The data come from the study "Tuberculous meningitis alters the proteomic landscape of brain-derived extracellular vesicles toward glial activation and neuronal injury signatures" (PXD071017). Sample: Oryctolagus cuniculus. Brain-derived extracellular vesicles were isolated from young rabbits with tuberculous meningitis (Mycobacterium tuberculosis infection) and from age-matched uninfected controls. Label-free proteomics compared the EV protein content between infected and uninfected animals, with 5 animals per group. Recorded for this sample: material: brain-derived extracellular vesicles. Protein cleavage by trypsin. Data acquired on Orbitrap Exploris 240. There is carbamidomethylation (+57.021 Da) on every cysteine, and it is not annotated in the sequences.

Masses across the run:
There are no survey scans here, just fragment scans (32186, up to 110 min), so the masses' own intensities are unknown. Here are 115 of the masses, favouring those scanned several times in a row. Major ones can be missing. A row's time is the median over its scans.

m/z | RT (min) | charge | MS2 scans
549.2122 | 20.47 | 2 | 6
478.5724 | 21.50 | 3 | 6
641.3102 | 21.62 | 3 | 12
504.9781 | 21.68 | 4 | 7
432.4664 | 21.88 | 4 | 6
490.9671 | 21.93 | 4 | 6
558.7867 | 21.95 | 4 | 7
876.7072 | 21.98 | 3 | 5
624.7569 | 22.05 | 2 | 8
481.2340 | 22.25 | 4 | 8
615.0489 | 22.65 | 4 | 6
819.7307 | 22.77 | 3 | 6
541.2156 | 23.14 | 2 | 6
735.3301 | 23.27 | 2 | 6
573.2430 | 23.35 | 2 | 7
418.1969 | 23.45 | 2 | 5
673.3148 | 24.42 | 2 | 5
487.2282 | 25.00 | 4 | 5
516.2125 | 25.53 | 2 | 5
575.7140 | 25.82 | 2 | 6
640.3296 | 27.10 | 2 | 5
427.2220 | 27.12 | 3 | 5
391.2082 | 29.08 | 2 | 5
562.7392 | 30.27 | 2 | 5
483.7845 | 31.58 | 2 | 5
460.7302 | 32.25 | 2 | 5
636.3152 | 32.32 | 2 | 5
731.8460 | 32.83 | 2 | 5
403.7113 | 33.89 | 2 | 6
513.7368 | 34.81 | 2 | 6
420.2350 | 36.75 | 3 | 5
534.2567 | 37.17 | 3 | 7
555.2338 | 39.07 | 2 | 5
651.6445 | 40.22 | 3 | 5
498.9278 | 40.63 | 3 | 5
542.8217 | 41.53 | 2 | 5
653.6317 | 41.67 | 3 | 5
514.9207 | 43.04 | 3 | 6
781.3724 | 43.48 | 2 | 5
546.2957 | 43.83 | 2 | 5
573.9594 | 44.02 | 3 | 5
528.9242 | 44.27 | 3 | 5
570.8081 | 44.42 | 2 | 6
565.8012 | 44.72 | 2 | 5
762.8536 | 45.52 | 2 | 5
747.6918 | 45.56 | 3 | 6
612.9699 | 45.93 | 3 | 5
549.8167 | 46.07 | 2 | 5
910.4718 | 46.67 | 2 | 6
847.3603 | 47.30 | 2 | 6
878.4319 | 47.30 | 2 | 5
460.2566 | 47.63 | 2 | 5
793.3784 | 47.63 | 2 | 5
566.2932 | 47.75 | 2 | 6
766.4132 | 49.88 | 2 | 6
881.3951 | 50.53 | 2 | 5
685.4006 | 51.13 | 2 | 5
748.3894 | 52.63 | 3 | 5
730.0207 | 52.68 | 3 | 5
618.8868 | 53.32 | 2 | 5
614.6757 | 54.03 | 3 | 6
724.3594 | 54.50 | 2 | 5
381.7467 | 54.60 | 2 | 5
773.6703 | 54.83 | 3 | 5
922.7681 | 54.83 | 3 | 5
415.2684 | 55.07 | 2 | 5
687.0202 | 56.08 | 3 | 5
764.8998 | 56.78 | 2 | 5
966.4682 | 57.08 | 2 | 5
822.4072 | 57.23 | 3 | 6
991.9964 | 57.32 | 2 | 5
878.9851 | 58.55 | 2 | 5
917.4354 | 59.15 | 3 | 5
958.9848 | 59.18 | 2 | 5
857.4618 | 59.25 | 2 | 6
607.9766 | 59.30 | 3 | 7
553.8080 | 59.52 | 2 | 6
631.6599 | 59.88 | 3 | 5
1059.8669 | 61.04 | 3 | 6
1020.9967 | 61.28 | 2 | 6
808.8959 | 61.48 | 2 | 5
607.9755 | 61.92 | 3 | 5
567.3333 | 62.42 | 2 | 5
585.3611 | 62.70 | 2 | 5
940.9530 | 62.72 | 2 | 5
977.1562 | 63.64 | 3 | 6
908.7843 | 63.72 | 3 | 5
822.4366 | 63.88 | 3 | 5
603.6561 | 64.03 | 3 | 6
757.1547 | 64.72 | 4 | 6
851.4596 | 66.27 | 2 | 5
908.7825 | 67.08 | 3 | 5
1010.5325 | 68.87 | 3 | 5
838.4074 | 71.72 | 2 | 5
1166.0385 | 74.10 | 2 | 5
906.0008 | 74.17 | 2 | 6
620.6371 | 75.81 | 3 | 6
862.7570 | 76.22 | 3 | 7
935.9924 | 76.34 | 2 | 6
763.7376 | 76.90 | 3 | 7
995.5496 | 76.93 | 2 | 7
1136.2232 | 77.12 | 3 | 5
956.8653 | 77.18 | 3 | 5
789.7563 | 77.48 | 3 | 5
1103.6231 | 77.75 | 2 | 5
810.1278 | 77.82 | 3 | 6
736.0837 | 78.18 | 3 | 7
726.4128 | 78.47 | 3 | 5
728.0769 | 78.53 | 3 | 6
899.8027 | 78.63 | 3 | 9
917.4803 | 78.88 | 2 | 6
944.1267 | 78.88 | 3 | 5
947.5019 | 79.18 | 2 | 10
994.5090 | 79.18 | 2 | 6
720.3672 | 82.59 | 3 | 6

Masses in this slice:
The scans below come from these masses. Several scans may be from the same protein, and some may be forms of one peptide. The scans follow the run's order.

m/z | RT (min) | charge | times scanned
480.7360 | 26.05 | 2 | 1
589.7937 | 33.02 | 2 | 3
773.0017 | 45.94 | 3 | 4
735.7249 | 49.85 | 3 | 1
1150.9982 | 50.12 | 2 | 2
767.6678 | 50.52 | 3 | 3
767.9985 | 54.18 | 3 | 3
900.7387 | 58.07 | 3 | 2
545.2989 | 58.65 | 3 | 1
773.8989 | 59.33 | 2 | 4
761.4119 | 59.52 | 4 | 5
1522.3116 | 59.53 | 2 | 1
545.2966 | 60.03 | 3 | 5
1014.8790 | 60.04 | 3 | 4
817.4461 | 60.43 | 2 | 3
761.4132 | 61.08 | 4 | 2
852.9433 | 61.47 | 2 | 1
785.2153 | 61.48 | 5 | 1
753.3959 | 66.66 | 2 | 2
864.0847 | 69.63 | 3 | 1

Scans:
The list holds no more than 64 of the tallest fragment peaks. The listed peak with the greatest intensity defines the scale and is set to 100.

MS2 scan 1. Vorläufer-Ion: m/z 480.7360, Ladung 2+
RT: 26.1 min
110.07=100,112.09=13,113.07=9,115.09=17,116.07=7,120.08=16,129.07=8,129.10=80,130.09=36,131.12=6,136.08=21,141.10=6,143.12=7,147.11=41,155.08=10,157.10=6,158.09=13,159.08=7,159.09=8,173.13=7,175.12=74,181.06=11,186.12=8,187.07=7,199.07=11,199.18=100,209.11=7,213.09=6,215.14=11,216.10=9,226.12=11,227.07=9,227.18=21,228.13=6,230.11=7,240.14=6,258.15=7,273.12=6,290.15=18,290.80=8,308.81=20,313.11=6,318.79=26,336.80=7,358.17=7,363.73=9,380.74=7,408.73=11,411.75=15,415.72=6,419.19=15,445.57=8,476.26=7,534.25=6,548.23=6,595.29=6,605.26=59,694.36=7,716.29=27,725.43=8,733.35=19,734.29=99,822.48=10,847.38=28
Best hit: LLEGEEN[+0.9840]R
Est. probability: 99%
Lower-ranked matches: n/a
Ions assigned: {"a2+": 199.18, "y6+": 734.29, "y1+": 175.12, "y5+": 605.26, "y7+": 847.38, "y6-H2O+": 716.29, "b2+": 227.18, "y2+": 290.15, "y3+": 419.19, "immonium R-NH3": 112.09, "y1-NH3+": 158.09, "y2-NH3+": 273.12, "y4+": 548.23}

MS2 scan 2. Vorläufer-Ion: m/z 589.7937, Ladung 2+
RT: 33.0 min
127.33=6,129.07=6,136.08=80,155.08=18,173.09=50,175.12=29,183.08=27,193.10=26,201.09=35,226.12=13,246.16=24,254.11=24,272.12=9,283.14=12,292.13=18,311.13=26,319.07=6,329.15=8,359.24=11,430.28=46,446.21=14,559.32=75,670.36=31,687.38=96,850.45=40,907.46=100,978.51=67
Best hit: EAAGYQEALAR
Est. probability: 99%
Lower-ranked matches: n/a
Ions assigned: {"y8+": 907.46, "y6+": 687.38, "immonium Y": 136.08, "y5+": 559.32, "y9+": 978.51, "a2+": 173.09, "y4+": 430.28, "y7+": 850.45, "b2+": 201.09, "y6-NH3+": 670.36, "y1+": 175.12, "b2-H2O+": 183.08, "b4-H2O+": 311.13, "b3-H2O+": 254.11, "y2+": 246.16, "internal-YQ": 292.13, "y3+": 359.24, "b3+": 272.12, "internal-AG": 129.07}

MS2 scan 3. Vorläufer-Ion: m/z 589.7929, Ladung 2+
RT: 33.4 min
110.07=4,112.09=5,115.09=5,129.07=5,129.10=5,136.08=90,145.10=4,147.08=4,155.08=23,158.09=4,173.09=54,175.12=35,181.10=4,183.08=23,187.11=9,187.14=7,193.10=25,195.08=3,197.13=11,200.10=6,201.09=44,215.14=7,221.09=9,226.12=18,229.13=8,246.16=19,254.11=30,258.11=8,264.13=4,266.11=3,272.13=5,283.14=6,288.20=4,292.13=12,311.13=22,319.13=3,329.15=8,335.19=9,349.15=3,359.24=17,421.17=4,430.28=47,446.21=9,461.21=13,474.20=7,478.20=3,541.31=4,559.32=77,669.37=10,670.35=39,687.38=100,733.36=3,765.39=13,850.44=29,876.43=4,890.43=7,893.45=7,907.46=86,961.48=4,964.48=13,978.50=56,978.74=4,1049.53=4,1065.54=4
Same precursor as scan 2 and at about the same time. Recurring here: that scan's y2+, y3+, y4+, y5+, y6+, y7+, y8+ and y9+.
Best hit: EAAGYQEALAR
Est. probability: 99%
Lower-ranked matches: n/a
Ions assigned: {"y6+": 687.38, "immonium Y": 136.08, "y8+": 907.46, "y5+": 559.32, "y9+": 978.50, "a2+": 173.09, "y4+": 430.28, "b2+": 201.09, "y6-NH3+": 670.35, "y1+": 175.12, "b3-H2O+": 254.11, "y7+": 850.44, "internal-GY-CO": 193.10, "b2-H2O+": 183.08, "b4-H2O+": 311.13, "y2+": 246.16, "y3+": 359.24, "internal-YQ": 292.13, "y6-H2O+": 669.37, "y6-H2O++": 335.19, "internal-GY": 221.09, "internal-QE": 258.11, "y2-NH3+": 229.13, "b4+": 329.15, "b5-H2O+": 474.20, "y8-NH3+": 890.43, "internal-AAG": 200.10, "b3+": 272.13, "immonium R-NH3": 112.09, "internal-AG": 129.07, "y10+": 1049.53, "y5-H2O+": 541.31, "internal-YQE": 421.17, "internal-YQ-CO": 264.13, "y1-NH3+": 158.09, "y9-NH3+": 961.48, "internal-GYQE": 478.20, "internal-GYQ": 349.15}

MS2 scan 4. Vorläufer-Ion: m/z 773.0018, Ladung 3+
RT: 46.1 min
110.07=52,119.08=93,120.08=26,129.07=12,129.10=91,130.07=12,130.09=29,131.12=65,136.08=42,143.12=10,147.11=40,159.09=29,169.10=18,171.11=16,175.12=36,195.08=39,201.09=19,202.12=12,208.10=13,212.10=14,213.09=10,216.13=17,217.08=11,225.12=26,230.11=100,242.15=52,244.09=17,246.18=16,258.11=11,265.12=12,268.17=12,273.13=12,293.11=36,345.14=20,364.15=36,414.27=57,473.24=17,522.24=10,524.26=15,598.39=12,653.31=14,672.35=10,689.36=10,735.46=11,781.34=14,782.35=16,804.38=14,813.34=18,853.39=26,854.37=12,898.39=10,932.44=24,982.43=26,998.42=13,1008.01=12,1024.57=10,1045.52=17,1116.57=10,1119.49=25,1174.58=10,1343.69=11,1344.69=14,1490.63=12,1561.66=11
Best hit: TQYEAVASSNM[+15.9949]HEAEEWYR
Est. probability: 99%
Lower-ranked matches: n/a
Ions assigned: {"b2+": 230.11, "immonium H": 110.07, "internal-AVA": 242.15, "immonium Y": 136.08, "y1+": 175.12, "internal-YEA": 364.15, "immonium W": 159.09, "y6+": 853.39, "y7+": 982.43, "y8+": 1119.49, "y13++": 813.34, "y5+": 782.35, "y3+": 524.26, "y13-CH4SO++": 781.34, "y4+": 653.31, "b2-H2O+": 212.10, "a2+": 202.12, "y12-CH4SO+": 1490.63, "y13-CH4SO+": 1561.66, "b2-NH3+": 213.09, "y15++": 898.39}

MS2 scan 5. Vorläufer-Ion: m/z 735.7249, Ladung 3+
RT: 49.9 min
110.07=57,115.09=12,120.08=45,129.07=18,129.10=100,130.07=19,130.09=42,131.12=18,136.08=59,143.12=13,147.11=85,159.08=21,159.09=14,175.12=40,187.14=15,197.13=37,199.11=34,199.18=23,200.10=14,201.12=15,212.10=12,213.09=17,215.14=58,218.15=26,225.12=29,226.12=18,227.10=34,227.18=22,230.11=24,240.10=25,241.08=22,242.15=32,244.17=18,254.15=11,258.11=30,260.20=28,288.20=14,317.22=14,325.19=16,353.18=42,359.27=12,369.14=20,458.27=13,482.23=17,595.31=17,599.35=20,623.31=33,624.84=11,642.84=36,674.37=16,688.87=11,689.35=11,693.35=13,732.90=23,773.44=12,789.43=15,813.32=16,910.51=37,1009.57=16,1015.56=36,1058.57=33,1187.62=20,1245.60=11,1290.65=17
Best hit: ELQEQLAQQQVHVELDVAK
Est. probability: 98%
Lower-ranked matches: n/a
Ions assigned: {"y1-H2O+": 129.10, "y1+": 147.11, "a2+": 215.14, "immonium H": 110.07, "y1-NH3+": 130.09, "b3-H2O+": 353.18, "y8+": 910.51, "b2-H2O+": 225.12, "y2+": 218.15, "y13++": 732.90, "b4-H2O+": 482.23, "y9+": 1009.57, "y6+": 674.37, "y14++": 789.43, "y2-NH3+": 201.12, "y3+": 317.22, "y7+": 773.44, "y11-NH3++": 624.84, "y12-NH3++": 688.87}

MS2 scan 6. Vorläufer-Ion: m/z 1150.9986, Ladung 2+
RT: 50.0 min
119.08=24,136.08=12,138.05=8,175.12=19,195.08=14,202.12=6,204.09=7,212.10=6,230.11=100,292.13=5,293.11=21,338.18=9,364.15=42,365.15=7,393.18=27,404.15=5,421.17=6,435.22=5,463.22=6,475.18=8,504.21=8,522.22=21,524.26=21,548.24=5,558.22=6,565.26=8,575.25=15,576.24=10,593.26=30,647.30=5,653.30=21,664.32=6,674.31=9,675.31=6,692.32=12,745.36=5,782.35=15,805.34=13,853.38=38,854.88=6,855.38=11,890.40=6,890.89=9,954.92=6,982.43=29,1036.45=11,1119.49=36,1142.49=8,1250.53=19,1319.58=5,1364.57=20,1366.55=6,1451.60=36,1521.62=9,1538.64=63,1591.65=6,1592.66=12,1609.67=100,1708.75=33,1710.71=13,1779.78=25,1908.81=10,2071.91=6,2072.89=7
Relative to scan 4, the neutral mass is about 16.00 Da lighter. Recurring here: scan 4's b2+, y1+, y3+, y4+, y5+, y6+, y7+ and y8+. Moved by the same mass, divided by the ion's charge: that scan's y13++ to 805.34, y15++ to 890.40.
Best hit: TQYEAVASSNMHEAEEWYR
Est. probability: 99%
Lower-ranked matches: n/a
Ions assigned: {"y13+": 1609.67, "b2+": 230.11, "y12+": 1538.64, "internal-YEA": 364.15, "y6+": 853.38, "y8+": 1119.49, "y11+": 1451.60, "y14+": 1708.75, "b5+": 593.26, "y7+": 982.43, "b3+": 393.18, "y15+": 1779.78, "b4+": 522.22, "internal-YE": 293.11, "y3+": 524.26, "y4+": 653.30, "y10+": 1364.57, "y1+": 175.12, "y9+": 1250.53, "b5-H2O+": 575.25, "y5+": 782.35, "y13++": 805.34, "immonium Y": 136.08, "b6+": 692.32, "y14++ isotope": 855.38, "y17++": 1036.45, "y16+": 1908.81, "y2+": 338.18, "b6-H2O+": 674.31, "y15++ isotope": 890.89, "b4-H2O+": 504.21, "a5+": 565.26, "p-NH3++": 1142.49, "y14++": 854.88, "y15++": 890.40, "internal-YEAV": 463.22, "internal-QYE": 421.17, "b2-H2O+": 212.10, "a2+": 202.12, "b6-NH3+": 675.31, "y16++": 954.92, "internal-QY": 292.13, "b12+": 1319.58, "b7-H2O+": 745.36}

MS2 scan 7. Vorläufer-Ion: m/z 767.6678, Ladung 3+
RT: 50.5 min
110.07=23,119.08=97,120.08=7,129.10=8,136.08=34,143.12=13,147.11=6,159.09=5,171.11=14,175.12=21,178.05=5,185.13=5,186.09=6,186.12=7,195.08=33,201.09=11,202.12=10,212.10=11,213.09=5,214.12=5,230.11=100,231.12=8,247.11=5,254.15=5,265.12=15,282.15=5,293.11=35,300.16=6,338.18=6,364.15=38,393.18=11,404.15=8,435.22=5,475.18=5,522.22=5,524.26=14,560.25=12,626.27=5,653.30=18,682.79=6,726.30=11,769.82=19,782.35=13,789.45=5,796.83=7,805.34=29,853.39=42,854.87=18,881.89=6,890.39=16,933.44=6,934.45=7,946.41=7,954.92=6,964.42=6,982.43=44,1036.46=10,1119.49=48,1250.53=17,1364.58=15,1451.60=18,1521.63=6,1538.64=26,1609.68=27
Same neutral mass as scan 6, at another charge. The peaks in common include that scan's y10+, y11+, y12+, y13+, y13++, y14++, y15++ and y16++.
Best hit: TQYEAVASSNMHEAEEWYR
Est. probability: 99%
Lower-ranked matches: n/a
Ions assigned: {"b2+": 230.11, "y8+": 1119.49, "y7+": 982.43, "y6+": 853.39, "internal-YEA": 364.15, "internal-YE": 293.11, "immonium Y": 136.08, "y13++": 805.34, "y13+": 1609.68, "y12+": 1538.64, "immonium H": 110.07, "y1+": 175.12, "y12++": 769.82, "y4+": 653.30, "y14++": 854.87, "y11+": 1451.60, "y9+": 1250.53, "y15++": 890.39, "internal-YE-CO": 265.12, "y10+": 1364.58, "internal-AV": 171.11, "y3+": 524.26, "internal-AV-CO": 143.12, "y5+": 782.35, "y8++": 560.25, "internal-EA": 201.09, "b3+": 393.18, "b2-H2O+": 212.10, "y11++": 726.30, "a2+": 202.12, "y16-NH3++": 946.41, "y13-NH3++": 796.83, "y15-NH3++": 881.89, "internal-EAV": 300.16, "y16++": 954.92, "y7-H2O+": 964.42, "y10++": 682.79, "y2+": 338.18, "b2-NH3+": 213.09, "internal-EAV-H2O": 282.15, "b4+": 522.22, "immonium W": 159.09}

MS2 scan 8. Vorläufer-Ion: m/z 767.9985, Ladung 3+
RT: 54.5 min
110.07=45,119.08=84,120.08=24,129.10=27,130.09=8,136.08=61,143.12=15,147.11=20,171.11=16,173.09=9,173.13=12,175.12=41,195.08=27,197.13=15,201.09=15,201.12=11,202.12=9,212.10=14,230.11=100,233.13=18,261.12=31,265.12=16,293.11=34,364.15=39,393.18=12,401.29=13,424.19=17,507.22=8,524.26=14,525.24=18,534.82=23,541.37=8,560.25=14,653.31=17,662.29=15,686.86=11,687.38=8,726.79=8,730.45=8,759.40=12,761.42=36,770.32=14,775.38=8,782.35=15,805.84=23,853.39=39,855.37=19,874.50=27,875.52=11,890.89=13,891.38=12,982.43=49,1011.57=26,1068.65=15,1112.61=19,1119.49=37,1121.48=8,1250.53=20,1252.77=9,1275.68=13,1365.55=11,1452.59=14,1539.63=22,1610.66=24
Against scan 6, this peptide measures about 0.99 Da heavier. Shared peaks include that scan's y1+, y3+, y4+, y5+, y6+, y7+, y8+ and y9+. Shifted by that mass, divided by the ion's charge: that scan's y10+ to 1365.55, y11+ to 1452.59, y12+ to 1539.63, y13+ to 1610.66, y13++ to 805.84.
Best hit: TQYEAVASSN[+0.9840]MHEAEEWYR
Est. probability: 99%
Lower-ranked matches: n/a
Ions assigned: {"b2+": 230.11, "immonium Y": 136.08, "y7+": 982.43, "immonium H": 110.07, "y1+": 175.12, "internal-YEA": 364.15, "y6+": 853.39, "y8+": 1119.49, "internal-YE": 293.11, "y13+": 1610.66, "y13++": 805.84, "y12+": 1539.63, "y9+": 1250.53, "y14++": 855.37, "y4+": 653.31, "internal-YE-CO": 265.12, "internal-AV": 171.11, "internal-AV-CO": 143.12, "internal-EA": 201.09, "y5+": 782.35, "y3+": 524.26, "b2-H2O+": 212.10, "y11+": 1452.59, "y12++": 770.32, "y8++": 560.25, "y15++": 890.89, "b3+": 393.18, "y10+": 1365.55, "a2+": 202.12, "internal-EA-CO": 173.09, "y11++": 726.79}

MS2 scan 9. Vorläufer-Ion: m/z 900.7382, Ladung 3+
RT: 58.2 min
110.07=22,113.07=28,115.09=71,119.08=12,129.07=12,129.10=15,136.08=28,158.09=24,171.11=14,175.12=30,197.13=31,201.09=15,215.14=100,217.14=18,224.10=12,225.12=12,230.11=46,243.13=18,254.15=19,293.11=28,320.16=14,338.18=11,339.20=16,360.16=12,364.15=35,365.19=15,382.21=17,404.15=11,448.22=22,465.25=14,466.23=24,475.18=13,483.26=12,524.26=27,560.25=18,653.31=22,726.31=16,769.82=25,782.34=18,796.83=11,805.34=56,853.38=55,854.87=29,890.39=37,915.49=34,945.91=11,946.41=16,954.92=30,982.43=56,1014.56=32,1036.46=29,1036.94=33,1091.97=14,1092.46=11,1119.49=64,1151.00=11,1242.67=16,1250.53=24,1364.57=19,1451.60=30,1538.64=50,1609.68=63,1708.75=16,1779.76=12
Best hit: EIRTQYEAVASSNMHEAEEWYR at M+1
Est. probability: 90%
Lower-ranked matches: EIRTQ[+0.9840]YEAVASSNMHEAEEWYR, 10%
The extra dalton could be deamidation or an isotope peak.
Ions assigned (best match): {"a2+": 215.14, "y8+": 1119.49, "y13+": 1609.68, "y13++": 805.34, "y7+": 982.43, "y6+": 853.38, "y12+": 1538.64, "internal-TQ": 230.11, "y15++": 890.39, "internal-YEA": 364.15, "y1+": 175.12, "y11+": 1451.60, "y16++": 954.92, "y14++": 854.87, "y17++": 1036.46, "internal-YE": 293.11, "immonium Y": 136.08, "y3+": 524.26, "y12++": 769.82, "y1-NH3+": 158.09, "y9+": 1250.53, "y4+": 653.31, "immonium H": 110.07, "y10+": 1364.57, "y8++": 560.25, "y5+": 782.34, "b2+": 243.13, "b3-NH3+": 382.21, "y14+": 1708.75, "y16-NH3++": 946.41, "y11++": 726.31, "internal-EA": 201.09, "y18-NH3++": 1091.97, "internal-AV": 171.11, "b2-H2O+": 225.12, "y15+": 1779.76, "b4-NH3+": 483.26, "y19++": 1151.00, "y16-H2O++": 945.91, "y13-NH3++": 796.83, "y2+": 338.18}

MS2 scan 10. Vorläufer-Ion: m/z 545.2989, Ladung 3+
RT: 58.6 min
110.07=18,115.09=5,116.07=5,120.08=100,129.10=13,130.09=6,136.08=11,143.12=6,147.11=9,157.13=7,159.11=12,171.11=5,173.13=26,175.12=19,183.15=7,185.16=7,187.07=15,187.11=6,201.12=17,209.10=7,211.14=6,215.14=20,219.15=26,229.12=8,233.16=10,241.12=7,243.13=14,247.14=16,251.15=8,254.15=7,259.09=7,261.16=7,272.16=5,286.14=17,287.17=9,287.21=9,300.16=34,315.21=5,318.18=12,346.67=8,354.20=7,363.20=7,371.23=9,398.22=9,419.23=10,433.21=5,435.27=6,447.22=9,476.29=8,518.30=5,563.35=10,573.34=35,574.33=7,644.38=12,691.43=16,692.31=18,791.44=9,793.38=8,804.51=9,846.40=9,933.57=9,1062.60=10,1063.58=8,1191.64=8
Best hit: IESLEEEIQFLRK
Est. probability: 99%
Lower-ranked matches: n/a
Ions assigned: {"immonium F": 120.08, "a2+": 215.14, "y5+": 691.43, "b2+": 243.13, "y1-H2O+": 129.10, "y8+": 1062.60, "y1+": 147.11, "y6+": 804.51, "y9+": 1191.64, "y1-NH3+": 130.09}

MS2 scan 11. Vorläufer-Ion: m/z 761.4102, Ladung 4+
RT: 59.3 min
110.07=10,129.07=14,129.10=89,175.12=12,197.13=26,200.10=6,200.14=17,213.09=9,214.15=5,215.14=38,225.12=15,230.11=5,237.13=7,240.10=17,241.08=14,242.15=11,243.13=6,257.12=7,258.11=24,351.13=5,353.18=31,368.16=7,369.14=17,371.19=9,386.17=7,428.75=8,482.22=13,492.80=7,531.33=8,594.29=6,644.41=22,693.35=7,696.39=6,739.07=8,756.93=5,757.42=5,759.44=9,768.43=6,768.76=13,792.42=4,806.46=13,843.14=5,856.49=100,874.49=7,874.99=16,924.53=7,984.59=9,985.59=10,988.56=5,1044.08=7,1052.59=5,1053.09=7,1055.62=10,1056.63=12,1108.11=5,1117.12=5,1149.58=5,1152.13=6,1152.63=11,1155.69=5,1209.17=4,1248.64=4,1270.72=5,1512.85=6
Best hit: ELQEQLAQQQVHVELDVAKPDLTAALR
Est. probability: 90%
Lower-ranked matches: n/a
Ions assigned: {"y8+": 856.49, "a2+": 215.14, "b3-H2O+": 353.18, "y6+": 644.41, "b2-H2O+": 225.12, "b4-H2O+": 482.22, "y10+ isotope": 1056.63, "y1+": 175.12, "y10+": 1055.62, "y9+ isotope": 985.59, "immonium H": 110.07, "y9+": 984.59, "y7+": 759.44, "b3+": 371.19, "y8++": 428.75, "y5+": 531.33, "y16++": 874.49, "internal-QEQ-H2O": 368.16, "internal-QEQ": 386.17, "y9++": 492.80, "b2+": 243.13}

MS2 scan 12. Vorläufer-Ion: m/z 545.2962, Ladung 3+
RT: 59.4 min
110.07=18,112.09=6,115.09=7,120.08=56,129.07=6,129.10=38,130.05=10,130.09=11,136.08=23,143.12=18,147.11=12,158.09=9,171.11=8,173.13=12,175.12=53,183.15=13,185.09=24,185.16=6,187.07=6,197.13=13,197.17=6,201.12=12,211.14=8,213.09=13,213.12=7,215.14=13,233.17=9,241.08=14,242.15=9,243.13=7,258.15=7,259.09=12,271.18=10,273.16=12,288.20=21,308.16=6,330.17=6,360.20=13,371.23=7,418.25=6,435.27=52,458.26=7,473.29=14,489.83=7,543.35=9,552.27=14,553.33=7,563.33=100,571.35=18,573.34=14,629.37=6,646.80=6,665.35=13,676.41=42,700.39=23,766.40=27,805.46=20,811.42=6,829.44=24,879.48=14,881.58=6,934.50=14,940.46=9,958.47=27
Best hit: KIESLEEEIQFLR
Est. probability: 99%
Lower-ranked matches: n/a
Ions assigned: {"y4+": 563.33, "immonium F": 120.08, "y1+": 175.12, "y3+": 435.27, "y5+": 676.41, "b8+": 958.47, "b7+": 829.44, "b6+": 700.39, "y2+": 288.20, "y6+": 805.46, "b5+": 571.35, "internal-EE-H2O": 241.08, "y7+": 934.50, "internal-IE-CO": 215.14, "internal-SL": 201.12, "internal-SL-CO": 173.13, "internal-EE": 259.09, "y2-NH3+": 271.18, "a5+": 543.35, "y1-NH3+": 158.09, "internal-IQ": 242.15, "b8-H2O+": 940.46, "b5-H2O+": 553.33, "b3+": 371.23, "b4+": 458.26, "internal-IE": 243.13, "b7-H2O+": 811.42, "internal-IES": 330.17, "y3-NH3+": 418.25, "immonium R-NH3": 112.09}
Looks chimeric with: DPLTLFEEK/2 at m/z 546.28, with y1+ 147.11, b2+ 213.09, y4+ 552.27, y5+ 665.35, y6+ 766.40, y7+ 879.48

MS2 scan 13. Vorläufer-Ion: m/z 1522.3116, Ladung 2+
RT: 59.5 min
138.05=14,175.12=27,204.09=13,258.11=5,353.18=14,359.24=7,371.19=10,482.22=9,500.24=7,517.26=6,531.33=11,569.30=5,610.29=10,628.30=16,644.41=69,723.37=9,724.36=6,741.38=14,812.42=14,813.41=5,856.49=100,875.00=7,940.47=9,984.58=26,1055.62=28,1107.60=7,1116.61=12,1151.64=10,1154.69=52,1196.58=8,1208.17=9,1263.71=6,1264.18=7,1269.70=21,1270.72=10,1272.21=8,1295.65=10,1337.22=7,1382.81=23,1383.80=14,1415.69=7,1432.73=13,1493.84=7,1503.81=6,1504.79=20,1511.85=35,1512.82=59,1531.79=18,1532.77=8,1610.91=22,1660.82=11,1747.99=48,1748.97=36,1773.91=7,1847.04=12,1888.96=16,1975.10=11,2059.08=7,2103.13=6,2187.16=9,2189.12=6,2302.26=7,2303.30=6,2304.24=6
Best hit: ELQEQLAQQQVHVELDVAKPDLTAALR at M+1
Est. probability: 99%
Lower-ranked matches: n/a
Ions assigned: {"y8+": 856.49, "y6+": 644.41, "p-H2O++": 1512.82, "y11+": 1154.69, "y16+": 1747.99, "y14+": 1511.85, "y10+": 1055.62, "y1+": 175.12, "y9+": 984.58, "y13+": 1382.81, "y15+": 1610.91, "y12+": 1269.70, "b13+": 1531.79, "b5+": 628.30, "b16+": 1888.96, "b6+": 741.38, "b3-H2O+": 353.18, "b7+": 812.42, "b12+": 1432.73, "y17+": 1847.04, "y5+": 531.33, "y18+": 1975.10, "b14+": 1660.82, "b3+": 371.19, "y21++": 1151.64, "b11+": 1295.65, "b5-H2O+": 610.29, "b6-H2O+": 723.37, "b19+": 2187.16, "b4-H2O+": 482.22, "y22++": 1208.17, "b8+": 940.47, "y23++": 1272.21, "b10+": 1196.58, "b4+": 500.24, "y20-NH3++": 1107.60, "b12-NH3+": 1415.69, "y14-H2O+": 1493.84, "y21+": 2302.26, "y3+": 359.24, "b15+": 1773.91, "b18+": 2059.08, "y19+": 2103.13, "a13+": 1503.81, "y23-NH3++": 1263.71, "b6-NH3+": 724.36}

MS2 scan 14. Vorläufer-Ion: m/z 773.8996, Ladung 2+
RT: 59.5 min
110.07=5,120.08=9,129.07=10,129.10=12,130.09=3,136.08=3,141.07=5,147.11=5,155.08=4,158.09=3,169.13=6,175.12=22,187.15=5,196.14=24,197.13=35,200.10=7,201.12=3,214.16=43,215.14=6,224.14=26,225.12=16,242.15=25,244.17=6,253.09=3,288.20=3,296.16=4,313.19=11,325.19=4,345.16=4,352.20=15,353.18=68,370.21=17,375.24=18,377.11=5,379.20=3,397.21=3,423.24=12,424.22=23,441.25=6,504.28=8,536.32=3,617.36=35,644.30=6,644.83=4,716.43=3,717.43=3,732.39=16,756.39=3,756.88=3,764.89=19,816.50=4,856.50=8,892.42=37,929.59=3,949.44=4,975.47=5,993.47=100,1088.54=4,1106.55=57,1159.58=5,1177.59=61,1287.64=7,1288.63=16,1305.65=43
Best hit: QLQALTCDLESLR
Est. probability: 99%
Lower-ranked matches: n/a
Ions assigned: {"y8+": 993.47, "b3-NH3+": 353.18, "y10+": 1177.59, "y9+": 1106.55, "a2+": 214.16, "y11+": 1305.65, "y7+": 892.42, "y5+": 617.36, "b2-H2O+": 224.14, "b2+": 242.15, "b4-NH3+": 424.22, "y1+": 175.12, "p-H2O++": 764.89, "y3+": 375.24, "b3+": 370.21, "y6+": 732.39, "b2-NH3+": 225.12, "y11-NH3+": 1288.63, "b3-H2O+": 352.20, "b4-H2O+": 423.24, "internal-LQA": 313.19, "y4+": 504.28, "internal-QA": 200.10, "y11-H2O+": 1287.64, "b4+": 441.25, "y10-H2O+": 1159.58, "internal-TCD": 377.11, "y9-H2O+": 1088.54, "y2+": 288.20, "b5-H2O+": 536.32, "y1-NH3+": 158.09, "internal-SL": 201.12}

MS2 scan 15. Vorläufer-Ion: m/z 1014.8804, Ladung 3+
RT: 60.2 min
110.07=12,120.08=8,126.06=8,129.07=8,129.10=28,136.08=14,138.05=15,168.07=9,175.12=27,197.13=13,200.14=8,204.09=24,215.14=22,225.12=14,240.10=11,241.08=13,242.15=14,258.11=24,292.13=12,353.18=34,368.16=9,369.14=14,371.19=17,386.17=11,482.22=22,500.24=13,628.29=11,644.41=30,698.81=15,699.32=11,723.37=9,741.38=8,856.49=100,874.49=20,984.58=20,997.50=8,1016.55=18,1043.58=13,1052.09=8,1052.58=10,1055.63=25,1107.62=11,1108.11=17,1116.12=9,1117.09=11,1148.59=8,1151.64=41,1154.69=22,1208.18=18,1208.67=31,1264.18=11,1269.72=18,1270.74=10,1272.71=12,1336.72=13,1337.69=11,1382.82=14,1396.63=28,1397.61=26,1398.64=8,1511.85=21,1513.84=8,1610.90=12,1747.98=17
The same neutral mass as scan 11, at another charge. The peaks in common include scan 11's b3+, y1+, y6+, y8+, y9+, y10+ and y16++.
Best hit: ELQEQLAQQQVHVELDVAKPDLTAALR
Est. probability: 98%
Lower-ranked matches: n/a
Ions assigned: {"y8+": 856.49, "y21++": 1151.64, "b3-H2O+": 353.18, "y22++ isotope": 1208.67, "y6+": 644.41, "y1+": 175.12, "y10+": 1055.63, "internal-QE": 258.11, "y11+": 1154.69, "b4-H2O+": 482.22, "a2+": 215.14, "y14+": 1511.85, "y16++": 874.49, "y9+": 984.58, "y12+": 1269.72, "y22++": 1208.18, "b3+": 371.19, "y16+": 1747.98, "y13+": 1382.82, "b2-H2O+": 225.12, "internal-LQ": 242.15, "y19-NH3++": 1043.58, "b4+": 500.24, "y24++": 1336.72, "immonium H": 110.07, "y15+": 1610.90, "internal-QEQ": 386.17, "internal-QE-H2O": 240.10, "y20-NH3++": 1107.62, "b5+": 628.29, "internal-QEQ-H2O": 368.16, "b6-H2O+": 723.37, "y20++": 1116.12, "y19++": 1052.09, "internal-AK": 200.14, "b6+": 741.38}

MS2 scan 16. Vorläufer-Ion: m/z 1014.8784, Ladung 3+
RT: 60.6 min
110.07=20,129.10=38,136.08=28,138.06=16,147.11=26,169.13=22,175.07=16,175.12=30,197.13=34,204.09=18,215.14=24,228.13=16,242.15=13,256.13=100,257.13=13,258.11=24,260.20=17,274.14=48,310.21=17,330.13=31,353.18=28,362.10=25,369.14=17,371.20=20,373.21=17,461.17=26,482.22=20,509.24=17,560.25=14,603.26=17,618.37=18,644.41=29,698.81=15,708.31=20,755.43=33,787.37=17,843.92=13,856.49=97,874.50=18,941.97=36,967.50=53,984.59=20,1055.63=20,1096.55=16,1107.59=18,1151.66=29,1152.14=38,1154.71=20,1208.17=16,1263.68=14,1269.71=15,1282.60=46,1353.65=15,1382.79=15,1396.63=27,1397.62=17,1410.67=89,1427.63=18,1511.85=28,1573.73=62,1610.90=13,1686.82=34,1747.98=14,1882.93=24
Same neutral mass as scan 11, in a different charge state. Recurring here: scan 11's b3+, y1+, y6+, y8+, y9+, y10+ and y16++.
Best hit: ELQEQLAQQQVHVELDVAKPDLTAALR
Est. probability: 90%
Lower-ranked matches: n/a
Ions assigned: {"y8+": 856.49, "y1+": 175.12, "y6+": 644.41, "b3-H2O+": 353.18, "y14+": 1511.85, "a2+": 215.14, "b4-H2O+": 482.22, "y10+": 1055.63, "b3+": 371.20, "immonium H": 110.07, "y9+": 984.59, "y16++": 874.50, "y20-NH3++": 1107.59, "y22++": 1208.17, "y13+": 1382.79, "y12+": 1269.71, "y16+": 1747.98, "y23-NH3++": 1263.68, "y15+": 1610.90}

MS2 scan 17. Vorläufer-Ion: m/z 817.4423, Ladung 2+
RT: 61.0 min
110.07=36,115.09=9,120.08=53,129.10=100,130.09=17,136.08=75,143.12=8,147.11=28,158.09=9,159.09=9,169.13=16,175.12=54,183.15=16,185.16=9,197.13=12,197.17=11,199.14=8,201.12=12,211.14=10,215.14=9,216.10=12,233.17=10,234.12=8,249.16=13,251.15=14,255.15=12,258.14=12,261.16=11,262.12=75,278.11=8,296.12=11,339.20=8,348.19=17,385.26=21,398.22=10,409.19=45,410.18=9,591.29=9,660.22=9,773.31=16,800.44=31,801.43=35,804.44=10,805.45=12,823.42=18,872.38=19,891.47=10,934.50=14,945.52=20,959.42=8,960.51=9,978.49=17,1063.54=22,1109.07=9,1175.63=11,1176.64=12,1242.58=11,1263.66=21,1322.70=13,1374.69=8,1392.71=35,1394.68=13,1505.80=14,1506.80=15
Same neutral mass as scan 12, at another charge, but 2 min later. Shared peaks include that scan's y1+, y6+ and y7+.
Best hit: KIESLEEEIQFLR
Est. probability: 99%
Lower-ranked matches: n/a
Ions assigned: {"y1+": 175.12, "immonium F": 120.08, "y11+": 1392.71, "y8+": 1063.54, "y10+": 1263.66, "y12+ isotope": 1506.80, "y12+": 1505.80, "y7+": 934.50, "y6+": 805.45, "y9+": 1176.64, "y1-NH3+": 158.09, "y11-H2O+": 1374.69}
Looks chimeric with: YEHDDIVSTISVLSSGTQAVSGGK/3 at m/z 817.41, with y1+ 147.11, y3+ 261.16, y4+ 348.19, b7+ 872.38, b8+ 959.42, y11+ 978.49

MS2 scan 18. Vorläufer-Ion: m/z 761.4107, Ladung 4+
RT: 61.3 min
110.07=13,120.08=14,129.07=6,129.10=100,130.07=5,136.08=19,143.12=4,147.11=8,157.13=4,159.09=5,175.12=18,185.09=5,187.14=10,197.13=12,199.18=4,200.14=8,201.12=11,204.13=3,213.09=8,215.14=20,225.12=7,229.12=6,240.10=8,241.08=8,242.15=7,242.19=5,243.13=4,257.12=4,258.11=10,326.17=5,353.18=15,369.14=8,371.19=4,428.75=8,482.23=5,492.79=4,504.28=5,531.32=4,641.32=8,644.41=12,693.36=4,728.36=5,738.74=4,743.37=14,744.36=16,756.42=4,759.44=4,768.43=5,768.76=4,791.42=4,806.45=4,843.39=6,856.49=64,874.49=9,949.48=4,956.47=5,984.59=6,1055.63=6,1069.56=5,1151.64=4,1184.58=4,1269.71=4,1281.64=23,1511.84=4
The same neutral mass as scan 16, at another charge. The peaks in common include that scan's y1+, y6+, y8+, y9+, y10+, y12+, y14+ and y16++.
Best hit: ELQEQLAQQQVHVELDVAKPDLTAALR
Est. probability: 99%
Lower-ranked matches: n/a
Ions assigned: {"y8+": 856.49, "a2+": 215.14, "y1+": 175.12, "b3-H2O+": 353.18, "immonium H": 110.07, "y6+": 644.41, "y16++": 874.49, "y8++": 428.75, "b2-H2O+": 225.12, "y9+": 984.59, "y10+": 1055.63, "internal-PDL": 326.17, "b4-H2O+": 482.23, "y7+": 759.44, "y14+": 1511.84, "b3+": 371.19, "y21++": 1151.64, "b2+": 243.13, "y14++": 756.42, "y9++": 492.79, "y12+": 1269.71, "y5+": 531.32}

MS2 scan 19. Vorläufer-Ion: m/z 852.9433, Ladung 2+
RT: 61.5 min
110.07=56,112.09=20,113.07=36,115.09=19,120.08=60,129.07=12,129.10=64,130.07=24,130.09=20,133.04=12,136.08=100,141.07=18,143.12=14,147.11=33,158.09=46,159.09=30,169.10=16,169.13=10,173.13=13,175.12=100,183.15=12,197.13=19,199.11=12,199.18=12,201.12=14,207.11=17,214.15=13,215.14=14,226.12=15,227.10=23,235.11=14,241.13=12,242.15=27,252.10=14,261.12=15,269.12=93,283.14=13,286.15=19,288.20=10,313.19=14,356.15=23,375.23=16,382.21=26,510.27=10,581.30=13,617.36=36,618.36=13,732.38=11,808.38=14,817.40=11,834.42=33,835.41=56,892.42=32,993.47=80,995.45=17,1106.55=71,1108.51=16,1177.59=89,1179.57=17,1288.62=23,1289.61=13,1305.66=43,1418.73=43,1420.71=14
Best hit: RQ[+0.9840]LQALTCDLESLR at M+1
Est. probability: 90%
Lower-ranked matches: n/a
Ions assigned: {"y1+": 175.12, "b2-NH3+": 269.12, "y10+": 1177.59, "y8+": 993.47, "y9+": 1106.55, "y1-NH3+": 158.09, "y12+": 1418.73, "y11+": 1305.66, "y5+": 617.36, "y7+": 892.42, "internal-LQ": 242.15, "b3-NH3+": 382.21, "y11-NH3+": 1288.62, "immonium R-NH3": 112.09, "b2+": 286.15, "internal-LT-H2O": 197.13, "y3+": 375.23, "internal-LT": 215.14, "internal-LQA": 313.19, "internal-SL": 201.12, "internal-LQ-CO": 214.15, "b5-NH3+": 581.30, "internal-SL-CO": 173.13, "immonium C(cam)": 133.04, "y2+": 288.20, "b4-NH3+": 510.27}

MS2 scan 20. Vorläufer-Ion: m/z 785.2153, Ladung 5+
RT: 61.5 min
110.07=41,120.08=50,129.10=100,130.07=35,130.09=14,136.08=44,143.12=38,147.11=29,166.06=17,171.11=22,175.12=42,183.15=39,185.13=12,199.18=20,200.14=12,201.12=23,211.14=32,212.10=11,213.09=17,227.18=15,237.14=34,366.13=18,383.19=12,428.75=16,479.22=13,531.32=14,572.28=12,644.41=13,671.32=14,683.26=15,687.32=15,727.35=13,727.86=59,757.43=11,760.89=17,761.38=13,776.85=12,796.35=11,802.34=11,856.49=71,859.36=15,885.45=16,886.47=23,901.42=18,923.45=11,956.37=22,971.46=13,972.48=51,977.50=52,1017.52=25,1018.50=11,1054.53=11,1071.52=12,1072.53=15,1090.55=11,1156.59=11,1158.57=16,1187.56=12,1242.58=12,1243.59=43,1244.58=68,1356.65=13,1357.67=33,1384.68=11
Best hit: VHEEEVRELQEQLAQQQVHVELDVAKPDLTAALR at M+1
Est. probability: 30%
Lower-ranked matches: VHEEEVRELQEQ[+0.9840]LAQQQVHVELDVAKPDLTAALR, 5%; VHEEEVRELQEQLAQQQ[+0.9840]VHVELDVAKPDLTAALR, 5%; VHEEEVRELQEQLAQ[+0.9840]QQVHVELDVAKPDLTAALR, 5%
The extra dalton could be deamidation or an isotope peak.
Ions assigned (best match): {"y8+": 856.49, "y1+": 175.12, "immonium H": 110.07, "b2+": 237.14, "y8++": 428.75, "y5+": 531.32, "y6+": 644.41}

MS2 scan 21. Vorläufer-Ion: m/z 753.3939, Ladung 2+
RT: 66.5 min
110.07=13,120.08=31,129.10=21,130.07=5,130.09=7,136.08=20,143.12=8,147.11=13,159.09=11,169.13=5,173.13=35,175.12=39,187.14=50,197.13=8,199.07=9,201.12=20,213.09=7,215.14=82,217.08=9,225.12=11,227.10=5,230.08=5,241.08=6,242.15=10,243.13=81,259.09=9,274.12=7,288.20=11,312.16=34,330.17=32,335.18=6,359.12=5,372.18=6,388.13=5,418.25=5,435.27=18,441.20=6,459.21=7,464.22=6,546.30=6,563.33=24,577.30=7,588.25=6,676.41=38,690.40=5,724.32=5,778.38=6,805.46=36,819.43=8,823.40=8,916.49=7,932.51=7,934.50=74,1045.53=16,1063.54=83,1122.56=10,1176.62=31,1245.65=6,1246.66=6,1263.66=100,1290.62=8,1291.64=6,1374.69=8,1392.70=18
Against scan 12, the neutral mass is about 128.09 Da lighter. The peaks in common include that scan's y1+, y2+, y3+, y4+, y5+, y6+ and y7+. Moved by the same mass: scan 12's b3+ to 243.13 (b2+ here), b4+ to 330.17 (b3+ here).
Best hit: IESLEEEIQFLR
Est. probability: 99%
Lower-ranked matches: n/a
Ions assigned: {"y10+": 1263.66, "y8+": 1063.54, "a2+": 215.14, "b2+": 243.13, "y7+": 934.50, "y1+": 175.12, "y5+": 676.41, "y6+": 805.46, "internal-SL-CO": 173.13, "b3-H2O+": 312.16, "b3+": 330.17, "y9+": 1176.62, "immonium F": 120.08, "y4+": 563.33, "internal-SL": 201.12, "y11+": 1392.70, "y3+": 435.27, "y8-H2O+": 1045.53, "b2-H2O+": 225.12, "y2+": 288.20, "internal-IQ": 242.15, "internal-ES-H2O": 199.07, "internal-EE": 259.09, "internal-ES": 217.08, "y11-H2O+": 1374.69, "y7-H2O+": 916.49, "internal-ESLE": 459.21, "y4-NH3+": 546.30, "internal-EE-H2O": 241.08, "y10-H2O+ isotope": 1246.66, "y10-H2O+": 1245.65, "internal-LEE": 372.18, "internal-EEE": 388.13, "y3-NH3+": 418.25}
Looks chimeric with: TLNDELEIIEGMK/2 at m/z 752.88, with y1+ 147.11, y3+ 335.18, y4+ 464.22, y5+ 577.30, y7+ 819.43, y8+ 932.51, y11+ 1290.62

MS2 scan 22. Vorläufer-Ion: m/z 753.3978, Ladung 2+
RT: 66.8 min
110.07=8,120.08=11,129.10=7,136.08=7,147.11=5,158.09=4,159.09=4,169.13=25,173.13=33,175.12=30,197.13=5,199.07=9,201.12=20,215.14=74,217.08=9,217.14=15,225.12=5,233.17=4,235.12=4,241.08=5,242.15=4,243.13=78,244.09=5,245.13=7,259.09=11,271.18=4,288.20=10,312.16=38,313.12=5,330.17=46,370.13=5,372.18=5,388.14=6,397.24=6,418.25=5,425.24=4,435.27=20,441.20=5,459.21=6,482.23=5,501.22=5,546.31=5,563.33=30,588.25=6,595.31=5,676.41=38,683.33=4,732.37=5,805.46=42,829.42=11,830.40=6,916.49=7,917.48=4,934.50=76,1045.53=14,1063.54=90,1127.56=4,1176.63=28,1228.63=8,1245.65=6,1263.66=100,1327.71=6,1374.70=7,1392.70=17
Same precursor as scan 21 and at about the same time. Shared peaks include that scan's y4+, y5+, y6+, y7+, y8+, y9+, y10+ and y11+.
Best hit: IESLEEEIQFLR
Est. probability: 99%
Lower-ranked matches: n/a
Ions assigned: {"y10+": 1263.66, "y8+": 1063.54, "b2+": 243.13, "y7+": 934.50, "a2+": 215.14, "b3+": 330.17, "y6+": 805.46, "y5+": 676.41, "b3-H2O+": 312.16, "internal-SL-CO": 173.13, "y4+": 563.33, "y1+": 175.12, "y9+": 1176.63, "internal-SL": 201.12, "y3+": 435.27, "y11+": 1392.70, "y8-H2O+": 1045.53, "internal-EE": 259.09, "immonium F": 120.08, "y2+": 288.20, "internal-ES-H2O": 199.07, "internal-ES": 217.08, "y7-H2O+": 916.49, "y11-H2O+": 1374.70, "y10-H2O+": 1245.65, "internal-ESLE": 459.21, "internal-EEE": 388.14, "internal-LEE": 372.18, "internal-LEEE": 501.22, "y4-NH3+": 546.31, "internal-EE-H2O": 241.08, "y3-NH3+": 418.25, "b2-H2O+": 225.12, "internal-EEE-H2O": 370.13, "y2-NH3+": 271.18, "y1-NH3+": 158.09, "b6-H2O+": 683.33, "b4-H2O+": 425.24, "y7-NH3+": 917.48, "internal-IQ": 242.15}

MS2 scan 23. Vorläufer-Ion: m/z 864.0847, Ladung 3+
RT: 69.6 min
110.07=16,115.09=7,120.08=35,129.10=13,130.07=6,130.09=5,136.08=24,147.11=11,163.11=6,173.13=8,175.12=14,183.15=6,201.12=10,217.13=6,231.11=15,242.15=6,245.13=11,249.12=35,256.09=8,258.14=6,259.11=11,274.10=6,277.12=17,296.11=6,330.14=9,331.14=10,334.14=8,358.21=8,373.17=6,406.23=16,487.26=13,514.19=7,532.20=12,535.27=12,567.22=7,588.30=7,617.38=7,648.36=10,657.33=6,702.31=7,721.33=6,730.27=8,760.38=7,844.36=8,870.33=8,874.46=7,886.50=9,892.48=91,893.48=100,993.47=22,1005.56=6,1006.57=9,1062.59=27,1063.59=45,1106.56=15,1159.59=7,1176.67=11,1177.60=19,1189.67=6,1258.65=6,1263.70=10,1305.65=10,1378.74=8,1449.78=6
Best hit: HEANDYRRQ[+0.9840]LQALTCDLESLR at M+1
Est. probability: 45%
Lower-ranked matches: HEANDYRRQLQALTCDLESLR at M+2, 30%; HEANDYRRQLQ[+0.9840]ALTCDLESLR at M+1, 10%; HEAN[+0.9840]DYRRQLQALTCDLESLR at M+1, 5%
The extra dalton could be deamidation or an isotope peak.
Ions assigned (best match): {"immonium Y": 136.08, "y8+": 993.47, "y10+": 1177.60, "immonium H": 110.07, "y9+": 1106.56, "y1+": 175.12, "y4-NH3+": 487.26, "y11+": 1305.65, "y3-NH3+": 358.21, "b6+": 730.27, "b5+": 567.22, "y10-H2O+": 1159.59}

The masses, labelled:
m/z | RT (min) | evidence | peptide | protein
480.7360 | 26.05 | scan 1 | LLEGEEN[+0.9840]R | GFAP
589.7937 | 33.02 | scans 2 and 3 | EAAGYQEALAR | GFAP
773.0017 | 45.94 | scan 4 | TQYEAVASSNM[+15.9949]HEAEEWYR | GFAP
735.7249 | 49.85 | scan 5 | ELQEQLAQQQVHVELDVAK | GFAP
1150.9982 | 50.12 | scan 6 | TQYEAVASSNMHEAEEWYR | GFAP
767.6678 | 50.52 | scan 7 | TQYEAVASSNMHEAEEWYR | GFAP
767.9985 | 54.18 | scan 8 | TQYEAVASSN[+0.9840]MHEAEEWYR | GFAP
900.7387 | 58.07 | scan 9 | EIRTQYEAVASSNMHEAEEWYR at M+1 | GFAP
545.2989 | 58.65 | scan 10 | IESLEEEIQFLRK | GFAP
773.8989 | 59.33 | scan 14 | QLQALTCDLESLR | GFAP
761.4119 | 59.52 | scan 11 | ELQEQLAQQQVHVELDVAKPDLTAALR | GFAP
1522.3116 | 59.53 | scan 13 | ELQEQLAQQQVHVELDVAKPDLTAALR at M+1 | GFAP
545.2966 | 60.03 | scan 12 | KIESLEEEIQFLR | GFAP
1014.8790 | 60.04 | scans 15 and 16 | ELQEQLAQQQVHVELDVAKPDLTAALR | GFAP
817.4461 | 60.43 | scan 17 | KIESLEEEIQFLR | GFAP
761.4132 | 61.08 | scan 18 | ELQEQLAQQQVHVELDVAKPDLTAALR | GFAP
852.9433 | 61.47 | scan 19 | RQ[+0.9840]LQALTCDLESLR at M+1 | GFAP
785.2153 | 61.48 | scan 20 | VHEEEVRELQEQLAQQQVHVELDVAKPDLTAALR at M+1 (only a guess) | GFAP, if the peptide is right
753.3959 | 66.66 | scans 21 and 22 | IESLEEEIQFLR | GFAP
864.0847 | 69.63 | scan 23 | HEANDYRRQ[+0.9840]LQALTCDLESLR at M+1 (uncertain) | GFAP

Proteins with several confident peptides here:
- Scans 1, 2, 3, 4, 5, 6, 7, 8, 9, 10, 11, 12, 13, 14, 15, 16, 17, 18, 19, 21, 22 and 23: 12 peptides of Glial fibrillary acidic protein (GFAP, A0A5F9CMJ0). These scans cover residues 182-195, 203-251, 273-293, 313-323 and 362-369 of its 515 residues. Scan 20 may belong here too.